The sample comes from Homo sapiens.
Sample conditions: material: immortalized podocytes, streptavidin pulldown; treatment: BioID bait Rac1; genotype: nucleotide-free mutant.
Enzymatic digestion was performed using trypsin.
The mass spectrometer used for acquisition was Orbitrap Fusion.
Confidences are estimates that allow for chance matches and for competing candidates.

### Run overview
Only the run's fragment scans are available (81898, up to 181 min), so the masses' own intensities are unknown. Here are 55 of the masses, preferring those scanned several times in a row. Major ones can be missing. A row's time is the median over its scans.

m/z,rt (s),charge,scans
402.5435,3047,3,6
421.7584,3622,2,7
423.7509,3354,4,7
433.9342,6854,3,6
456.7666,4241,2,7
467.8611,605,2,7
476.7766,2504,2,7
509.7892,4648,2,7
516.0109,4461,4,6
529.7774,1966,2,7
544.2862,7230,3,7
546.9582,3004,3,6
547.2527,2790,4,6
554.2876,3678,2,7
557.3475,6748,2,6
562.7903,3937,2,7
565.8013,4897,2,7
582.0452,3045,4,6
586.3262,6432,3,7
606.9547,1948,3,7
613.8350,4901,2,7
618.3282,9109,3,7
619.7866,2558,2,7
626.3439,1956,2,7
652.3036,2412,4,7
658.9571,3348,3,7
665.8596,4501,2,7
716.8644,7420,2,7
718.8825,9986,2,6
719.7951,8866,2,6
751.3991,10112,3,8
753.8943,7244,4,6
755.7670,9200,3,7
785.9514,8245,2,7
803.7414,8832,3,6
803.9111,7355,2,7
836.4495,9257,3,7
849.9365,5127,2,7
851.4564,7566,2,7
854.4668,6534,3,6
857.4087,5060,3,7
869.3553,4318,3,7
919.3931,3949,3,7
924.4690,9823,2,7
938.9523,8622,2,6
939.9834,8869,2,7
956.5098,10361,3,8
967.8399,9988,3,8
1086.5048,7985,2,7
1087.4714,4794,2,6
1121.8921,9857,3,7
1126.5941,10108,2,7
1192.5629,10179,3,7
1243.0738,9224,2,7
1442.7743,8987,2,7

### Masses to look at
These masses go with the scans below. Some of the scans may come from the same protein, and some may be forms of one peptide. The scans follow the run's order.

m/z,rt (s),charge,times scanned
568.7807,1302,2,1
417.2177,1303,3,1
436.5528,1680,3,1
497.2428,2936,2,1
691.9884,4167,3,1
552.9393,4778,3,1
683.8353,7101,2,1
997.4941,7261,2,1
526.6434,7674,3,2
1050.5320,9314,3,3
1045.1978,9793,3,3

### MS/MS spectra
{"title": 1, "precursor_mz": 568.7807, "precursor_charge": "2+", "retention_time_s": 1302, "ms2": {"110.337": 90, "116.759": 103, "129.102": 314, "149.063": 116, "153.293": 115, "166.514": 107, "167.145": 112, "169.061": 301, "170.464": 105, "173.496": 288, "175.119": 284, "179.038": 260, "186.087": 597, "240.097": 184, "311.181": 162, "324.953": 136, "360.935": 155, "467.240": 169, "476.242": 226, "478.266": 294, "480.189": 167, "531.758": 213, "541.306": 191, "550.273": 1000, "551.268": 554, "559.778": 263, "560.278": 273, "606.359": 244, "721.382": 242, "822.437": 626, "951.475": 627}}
Labelled peaks:
* 175.119 = y1
* 478.266 = y4
* 606.359 = y5
* 721.382 = y6
* 822.437 = y7
* 951.475 = y8
* 476.242 = y8++
* 186.087 = b2
* 467.240 = y8-H2O++
* 531.758 = y9-NH3++
* 169.061 = b2-NH3
* 559.778 = parent-H2O++
* 560.278 = parent-NH3++
Proposed peptide: GQETDKTTTR
Conf.: firm

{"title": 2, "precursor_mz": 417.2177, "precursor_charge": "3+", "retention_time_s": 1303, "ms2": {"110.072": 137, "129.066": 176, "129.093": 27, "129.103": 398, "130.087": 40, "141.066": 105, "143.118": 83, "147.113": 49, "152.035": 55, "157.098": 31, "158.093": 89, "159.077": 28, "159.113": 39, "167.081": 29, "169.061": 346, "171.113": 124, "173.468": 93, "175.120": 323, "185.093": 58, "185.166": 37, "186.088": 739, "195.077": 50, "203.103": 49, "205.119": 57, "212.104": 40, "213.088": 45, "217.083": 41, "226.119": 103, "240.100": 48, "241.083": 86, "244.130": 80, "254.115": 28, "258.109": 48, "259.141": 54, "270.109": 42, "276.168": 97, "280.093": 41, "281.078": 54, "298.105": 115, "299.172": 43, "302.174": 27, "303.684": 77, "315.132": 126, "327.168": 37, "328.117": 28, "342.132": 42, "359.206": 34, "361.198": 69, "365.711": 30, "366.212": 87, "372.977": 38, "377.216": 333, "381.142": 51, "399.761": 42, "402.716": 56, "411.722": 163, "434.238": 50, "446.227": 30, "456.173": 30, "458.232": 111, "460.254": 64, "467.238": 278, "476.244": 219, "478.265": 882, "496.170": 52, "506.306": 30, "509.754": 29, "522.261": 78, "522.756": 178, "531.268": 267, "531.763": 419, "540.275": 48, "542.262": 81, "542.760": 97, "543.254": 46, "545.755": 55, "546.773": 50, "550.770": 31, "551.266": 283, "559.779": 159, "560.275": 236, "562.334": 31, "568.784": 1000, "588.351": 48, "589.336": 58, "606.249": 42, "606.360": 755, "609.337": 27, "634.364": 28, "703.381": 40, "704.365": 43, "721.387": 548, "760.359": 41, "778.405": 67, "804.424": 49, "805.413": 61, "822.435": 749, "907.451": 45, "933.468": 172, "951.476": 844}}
Relative to scan 1, the neutral mass is about 113.08 Da heavier. The peaks in common include that scan's y1, y4, y5, y6, y7, y8 and y8++. Shifted by that mass: that scan's b2 to 299.172 (b3 here).
Labelled peaks:
* 175.120 = y1
* 276.168 = y2
* 377.216 = y3
* 478.265 = y4
* 606.360 = y5
* 303.684 = y5++
* 721.387 = y6
* 361.198 = y6++
* 822.435 = y7
* 411.722 = y7++
* 951.476 = y8
* 476.244 = y8++
* 540.275 = y9++
* 568.784 = y10++
* 171.113 = b2
* 299.172 = b3
* 158.093 = y1-NH3
* 259.141 = y2-NH3
* 359.206 = y3-H2O
* 460.254 = y4-H2O
* 588.351 = y5-H2O
* 589.336 = y5-NH3
* 703.381 = y6-H2O
* 704.365 = y6-NH3
* 804.424 = y7-H2O
* 805.413 = y7-NH3
* 402.716 = y7-H2O++
* 933.468 = y8-H2O
* 467.238 = y8-H2O++
* 531.268 = y9-H2O++
* 531.763 = y9-NH3++
* 559.779 = y10-H2O++
* 560.275 = y10-NH3++
* 143.118 = a2
* 185.093 = TT-H2O internal
* 186.088 = GQ internal
* 203.103 = TT internal
* 217.083 = TD internal
* 240.100 = QE-H2O internal
* 244.130 = DK internal
* 258.109 = QE internal
* 315.132 = GQE internal
* 446.227 = TDKT internal
Proposed peptide: IGQETDKTTTR
Conf.: firm

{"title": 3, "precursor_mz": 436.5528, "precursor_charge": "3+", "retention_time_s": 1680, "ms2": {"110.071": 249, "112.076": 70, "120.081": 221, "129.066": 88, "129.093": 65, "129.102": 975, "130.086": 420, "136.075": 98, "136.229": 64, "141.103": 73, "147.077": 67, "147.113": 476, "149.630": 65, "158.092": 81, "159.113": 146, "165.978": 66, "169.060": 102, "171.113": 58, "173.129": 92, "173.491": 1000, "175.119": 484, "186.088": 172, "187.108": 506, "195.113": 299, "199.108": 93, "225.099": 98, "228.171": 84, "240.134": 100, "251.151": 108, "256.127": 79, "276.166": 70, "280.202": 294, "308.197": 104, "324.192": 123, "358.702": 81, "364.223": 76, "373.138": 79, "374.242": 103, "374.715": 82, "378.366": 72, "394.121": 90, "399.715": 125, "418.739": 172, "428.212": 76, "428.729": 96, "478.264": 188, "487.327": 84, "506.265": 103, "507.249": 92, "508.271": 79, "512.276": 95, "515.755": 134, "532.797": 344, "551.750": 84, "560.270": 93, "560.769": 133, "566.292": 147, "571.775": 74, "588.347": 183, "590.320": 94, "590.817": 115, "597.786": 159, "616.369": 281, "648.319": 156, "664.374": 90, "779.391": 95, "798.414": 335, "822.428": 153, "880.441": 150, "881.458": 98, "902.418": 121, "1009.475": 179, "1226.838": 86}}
Compared with scan 2, the neutral mass is about 58.01 Da heavier. Shared peaks include scan 2's b2, y1, y2 and y4. Shifted by that mass, divided by the ion's charge: scan 2's y5 to 664.374, y6 to 779.391, y7 to 880.441, y8 to 1009.475, y10++ to 597.786.
Labelled peaks:
* 175.119 = y1
* 276.166 = y2
* 478.264 = y4
* 664.374 = y5
* 779.391 = y6
* 880.441 = y7
* 1009.475 = y8
* 597.786 = y10++
* 171.113 = b2
* 428.212 = b4
* 158.092 = y1-NH3
* 560.270 = y9-H2O++
* 560.769 = y9-NH3++
Proposed peptide: IGQETDK[+58.0055]TTTR
Conf.: fair

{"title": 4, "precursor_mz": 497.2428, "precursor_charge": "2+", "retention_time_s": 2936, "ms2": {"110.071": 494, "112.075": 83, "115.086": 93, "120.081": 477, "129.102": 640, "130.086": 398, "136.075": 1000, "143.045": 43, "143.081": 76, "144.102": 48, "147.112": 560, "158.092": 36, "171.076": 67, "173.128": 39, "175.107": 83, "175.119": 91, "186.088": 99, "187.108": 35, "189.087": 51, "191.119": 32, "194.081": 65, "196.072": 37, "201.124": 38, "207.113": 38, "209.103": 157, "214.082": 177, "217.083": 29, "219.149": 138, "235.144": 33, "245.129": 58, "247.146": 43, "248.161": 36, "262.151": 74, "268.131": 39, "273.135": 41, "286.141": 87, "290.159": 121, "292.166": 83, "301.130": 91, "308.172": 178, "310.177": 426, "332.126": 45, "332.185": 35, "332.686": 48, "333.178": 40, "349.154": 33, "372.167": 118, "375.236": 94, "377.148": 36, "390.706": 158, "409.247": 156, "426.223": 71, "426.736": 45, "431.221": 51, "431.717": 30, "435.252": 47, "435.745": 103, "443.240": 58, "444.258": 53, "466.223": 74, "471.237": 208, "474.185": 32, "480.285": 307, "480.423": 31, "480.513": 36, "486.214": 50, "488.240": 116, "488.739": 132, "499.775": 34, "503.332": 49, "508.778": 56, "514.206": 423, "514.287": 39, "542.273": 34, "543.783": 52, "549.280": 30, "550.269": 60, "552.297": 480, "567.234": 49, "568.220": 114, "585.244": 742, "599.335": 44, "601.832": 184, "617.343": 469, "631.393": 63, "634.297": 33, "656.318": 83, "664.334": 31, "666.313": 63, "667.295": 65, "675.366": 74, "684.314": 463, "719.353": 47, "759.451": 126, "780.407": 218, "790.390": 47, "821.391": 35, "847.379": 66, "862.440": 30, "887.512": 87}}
Labelled peaks:
* 147.112 = y1
* 310.177 = y2
* 409.247 = y3
* 480.285 = y4
* 617.343 = y5
* 780.407 = y6
* 390.706 = y6++
* 426.223 = y7++
* 143.045 = b1
* 214.082 = b2
* 377.148 = b3
* 514.206 = b4
* 585.244 = b5
* 684.314 = b6
* 847.379 = b7
* 129.102 = y1-H2O
* 130.086 = y1-NH3
* 292.166 = y2-H2O
* 196.072 = b2-H2O
* 567.234 = b5-H2O
* 568.220 = b5-NH3
* 186.088 = a2
* 349.154 = a3
* 486.214 = a4
* 656.318 = a6
* 488.240 = parent-H2O++
* 209.103 = HA internal
* 273.135 = YH-CO internal
* 301.130 = YH internal
* 308.172 = HAV internal
* 372.167 = AYH internal
* 471.237 = YHAV internal
* 110.071 = imm H
* 136.075 = imm Y
* 488.739 = parent-H2O++ M+1
Proposed peptide: [+27.9949]-NAYHAVYK
Conf.: good

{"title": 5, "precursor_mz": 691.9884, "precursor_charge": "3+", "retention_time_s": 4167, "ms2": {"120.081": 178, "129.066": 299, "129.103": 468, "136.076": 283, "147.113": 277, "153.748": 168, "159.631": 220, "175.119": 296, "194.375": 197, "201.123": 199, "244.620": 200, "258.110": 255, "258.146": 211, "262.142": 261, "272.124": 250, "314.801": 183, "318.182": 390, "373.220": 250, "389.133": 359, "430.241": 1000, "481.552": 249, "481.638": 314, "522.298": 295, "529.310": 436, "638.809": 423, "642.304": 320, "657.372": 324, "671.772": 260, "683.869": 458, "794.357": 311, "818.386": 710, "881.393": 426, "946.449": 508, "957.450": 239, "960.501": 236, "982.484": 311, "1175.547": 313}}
Labelled peaks:
* 175.119 = y1
* 373.220 = y3
* 430.241 = y4
* 529.310 = y5
* 657.372 = y6
* 818.386 = y7
* 946.449 = y8
* 1175.547 = y11
* 129.066 = b2
* 258.110 = b3
* 881.393 = b10-H2O
* 258.146 = SAV internal
Proposed peptide: GAEPETGSAVSAAQC[+58.0055]QVGPTR
Conf.: firm

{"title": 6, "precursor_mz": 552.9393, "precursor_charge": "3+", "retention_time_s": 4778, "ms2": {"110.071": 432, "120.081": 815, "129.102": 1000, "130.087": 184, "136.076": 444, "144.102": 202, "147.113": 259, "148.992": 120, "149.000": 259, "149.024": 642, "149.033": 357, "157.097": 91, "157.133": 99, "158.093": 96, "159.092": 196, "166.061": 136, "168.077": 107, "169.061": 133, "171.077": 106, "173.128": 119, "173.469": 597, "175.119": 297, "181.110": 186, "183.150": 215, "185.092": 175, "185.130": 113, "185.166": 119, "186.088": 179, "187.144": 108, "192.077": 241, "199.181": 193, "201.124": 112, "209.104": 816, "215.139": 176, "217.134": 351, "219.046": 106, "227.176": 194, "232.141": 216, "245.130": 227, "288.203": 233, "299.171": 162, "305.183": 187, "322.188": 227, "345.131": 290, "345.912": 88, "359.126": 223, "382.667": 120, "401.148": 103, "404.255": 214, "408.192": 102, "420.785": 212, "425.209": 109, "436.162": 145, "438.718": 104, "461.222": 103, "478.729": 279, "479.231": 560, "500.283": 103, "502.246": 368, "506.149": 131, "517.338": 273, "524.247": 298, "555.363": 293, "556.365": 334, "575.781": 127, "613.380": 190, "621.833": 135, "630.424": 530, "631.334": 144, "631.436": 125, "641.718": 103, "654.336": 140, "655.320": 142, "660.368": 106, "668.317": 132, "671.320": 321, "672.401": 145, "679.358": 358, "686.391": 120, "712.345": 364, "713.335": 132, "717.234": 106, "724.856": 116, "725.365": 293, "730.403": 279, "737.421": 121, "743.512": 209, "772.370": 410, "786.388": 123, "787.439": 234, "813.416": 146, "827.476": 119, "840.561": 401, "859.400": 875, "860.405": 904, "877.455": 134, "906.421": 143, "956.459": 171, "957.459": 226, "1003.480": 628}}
Labelled peaks:
* 175.119 = y1
* 712.345 = y5
* 425.209 = y6++
* 906.421 = y7
* 1003.480 = y8
* 502.246 = y8++
* 575.781 = y9++
* 724.856 = y12++
* 209.104 = b2
* 322.188 = b3
* 654.336 = b6
* 668.317 = b12++
* 158.093 = y1-NH3
* 245.130 = b5-H2O++
* 181.110 = a2
* 299.171 = LGQ internal
* 110.071 = imm H
* 120.081 = imm F
Proposed peptide: AHLGQFPGHNEFFR
Conf.: firm
Likely co-fragmented peptide: FPSTFYEGR, charge 2, m/z 552.26; its peaks: y2 232.141, y4 524.247, y5 671.320, y6 772.370, y7 859.400

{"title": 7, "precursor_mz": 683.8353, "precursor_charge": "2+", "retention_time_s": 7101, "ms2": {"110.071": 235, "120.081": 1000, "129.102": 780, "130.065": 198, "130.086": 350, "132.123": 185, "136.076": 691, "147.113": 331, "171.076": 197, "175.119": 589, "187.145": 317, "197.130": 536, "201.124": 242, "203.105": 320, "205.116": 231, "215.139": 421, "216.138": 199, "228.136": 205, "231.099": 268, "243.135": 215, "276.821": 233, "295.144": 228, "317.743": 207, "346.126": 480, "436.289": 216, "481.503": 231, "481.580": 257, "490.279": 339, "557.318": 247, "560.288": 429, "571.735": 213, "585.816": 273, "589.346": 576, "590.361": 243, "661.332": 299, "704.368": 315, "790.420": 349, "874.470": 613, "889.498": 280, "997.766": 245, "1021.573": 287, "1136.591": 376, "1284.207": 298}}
Labelled peaks:
* 175.119 = y1
* 490.279 = y4
* 589.346 = y5
* 704.368 = y6
* 874.470 = y8
* 1136.591 = y10
* 231.099 = b2
* 346.126 = b3
* 560.288 = y10-NH3++
* 203.105 = a2
* 120.081 = imm F
Proposed peptide: TEDFGLDVPAFR
Conf.: firm

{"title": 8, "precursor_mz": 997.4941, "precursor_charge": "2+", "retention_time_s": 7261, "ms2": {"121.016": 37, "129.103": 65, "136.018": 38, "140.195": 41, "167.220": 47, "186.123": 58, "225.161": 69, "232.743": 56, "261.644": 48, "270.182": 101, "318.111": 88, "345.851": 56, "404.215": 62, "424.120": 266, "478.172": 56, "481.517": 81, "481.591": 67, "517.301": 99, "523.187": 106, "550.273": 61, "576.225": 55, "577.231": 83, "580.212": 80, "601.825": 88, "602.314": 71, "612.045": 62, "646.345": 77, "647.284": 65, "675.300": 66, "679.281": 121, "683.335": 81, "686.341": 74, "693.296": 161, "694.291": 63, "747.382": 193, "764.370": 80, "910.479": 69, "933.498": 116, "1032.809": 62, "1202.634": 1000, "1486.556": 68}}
Labelled peaks:
* 404.215 = y3
* 517.301 = y4
* 646.345 = y5
* 747.382 = y6
* 933.498 = y8
* 1202.634 = y11
* 601.825 = y11++
* 270.182 = b3
* 693.296 = b6
* 129.103 = y1-H2O
* 318.111 = GVC[+58.0055] internal
* 424.120 = C[+58.0055]FD internal
* 523.187 = VC[+58.0055]FD internal
Proposed peptide: LGVC[+58.0055]FDVPTASVTEIQEK
Conf.: good

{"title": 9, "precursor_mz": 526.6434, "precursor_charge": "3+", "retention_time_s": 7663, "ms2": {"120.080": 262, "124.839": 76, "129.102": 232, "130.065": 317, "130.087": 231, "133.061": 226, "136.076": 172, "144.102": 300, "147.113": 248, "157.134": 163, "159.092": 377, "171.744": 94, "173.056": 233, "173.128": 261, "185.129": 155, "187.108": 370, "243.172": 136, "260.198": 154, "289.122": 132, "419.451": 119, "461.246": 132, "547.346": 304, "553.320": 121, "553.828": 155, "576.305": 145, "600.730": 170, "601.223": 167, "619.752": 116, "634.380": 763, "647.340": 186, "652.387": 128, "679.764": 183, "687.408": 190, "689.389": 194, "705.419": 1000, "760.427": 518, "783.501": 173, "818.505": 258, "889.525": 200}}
Labelled peaks:
* 147.113 = y1
* 260.198 = y2
* 547.346 = y5
* 634.380 = y6
* 705.419 = y7
* 818.505 = y8
* 576.305 = b4
* 689.389 = b5
* 760.427 = b6
* 129.102 = y1-H2O
* 130.087 = y1-NH3
* 243.172 = y2-NH3
* 687.408 = y7-H2O
* 157.134 = LA-CO internal
* 185.129 = LA internal
* 120.080 = imm F
Proposed peptide: LK[+58.0055]EFLALASSSLLK
Conf.: fair

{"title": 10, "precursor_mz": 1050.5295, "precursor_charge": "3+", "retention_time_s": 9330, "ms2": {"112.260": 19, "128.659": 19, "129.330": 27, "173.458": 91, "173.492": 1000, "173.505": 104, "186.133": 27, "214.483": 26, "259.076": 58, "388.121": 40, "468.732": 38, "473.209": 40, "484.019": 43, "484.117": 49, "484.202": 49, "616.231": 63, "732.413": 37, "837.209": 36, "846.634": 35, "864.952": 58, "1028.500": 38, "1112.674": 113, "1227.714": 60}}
Labelled peaks:
* 732.413 = y7
* 1112.674 = y11
* 1227.714 = y12
Proposed peptide: VAM[+15.9949]NVYELSSAAGLPC[+58.0055]EIDPALVVALSSQK
Conf.: tentative

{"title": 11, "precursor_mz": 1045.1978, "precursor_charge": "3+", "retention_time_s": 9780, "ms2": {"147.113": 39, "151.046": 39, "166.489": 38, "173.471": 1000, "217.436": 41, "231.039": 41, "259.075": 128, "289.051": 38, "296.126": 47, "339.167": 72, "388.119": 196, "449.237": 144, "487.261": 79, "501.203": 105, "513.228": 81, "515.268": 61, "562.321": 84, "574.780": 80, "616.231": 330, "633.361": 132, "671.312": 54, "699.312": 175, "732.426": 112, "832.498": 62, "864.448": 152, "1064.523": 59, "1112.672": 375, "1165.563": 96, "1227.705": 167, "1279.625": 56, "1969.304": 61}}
Labelled peaks:
* 147.113 = y1
* 449.237 = y4
* 562.321 = y5
* 633.361 = y6
* 732.426 = y7
* 1112.672 = y11
* 1227.705 = y12
* 864.448 = y16++
* 515.268 = b5
* 1165.563 = b11
* 388.119 = PC[+58.0055]E internal
* 501.203 = LPC[+58.0055]E internal
* 616.231 = PC[+58.0055]EID internal
Proposed peptide: VAMNVYELSSAAGLPC[+58.0055]EIDPALVVALSSQK
Conf.: good

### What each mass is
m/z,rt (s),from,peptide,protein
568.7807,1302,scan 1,GQETDKTTTR,NCKAP1
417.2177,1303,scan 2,IGQETDKTTTR,NCKAP1
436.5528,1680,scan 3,IGQETDK[+58.0055]TTTR (uncertain),"NCKAP1, if the peptide is right"
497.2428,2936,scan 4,[+27.9949]-NAYHAVYK,NCKAP1
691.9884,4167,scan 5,GAEPETGSAVSAAQC[+58.0055]QVGPTR,EIF2B4
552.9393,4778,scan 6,AHLGQFPGHNEFFR,CDC42EP3
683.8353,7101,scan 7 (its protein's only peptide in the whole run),TEDFGLDVPAFR,TESK1 (rests on one peptide)
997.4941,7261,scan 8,LGVC[+58.0055]FDVPTASVTEIQEK,DDX21
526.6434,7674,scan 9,LK[+58.0055]EFLALASSSLLK (uncertain),"NCKAP1, if the peptide is right"
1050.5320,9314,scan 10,VAM[+15.9949]NVYELSSAAGLPC[+58.0055]EIDPALVVALSSQK (uncertain),"NCKAP1, if the peptide is right"
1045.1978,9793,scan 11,VAMNVYELSSAAGLPC[+58.0055]EIDPALVVALSSQK,NCKAP1

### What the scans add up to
- Scans 1, 2, 4 and 11: 4 peptides of Nck-associated protein 1 (NCKAP1, Q9Y2A7). These scans cover residues 954-983, 1069-1079 and 1114-1121 of its 1128 residues. Scans 3, 9 and 10 may belong here too.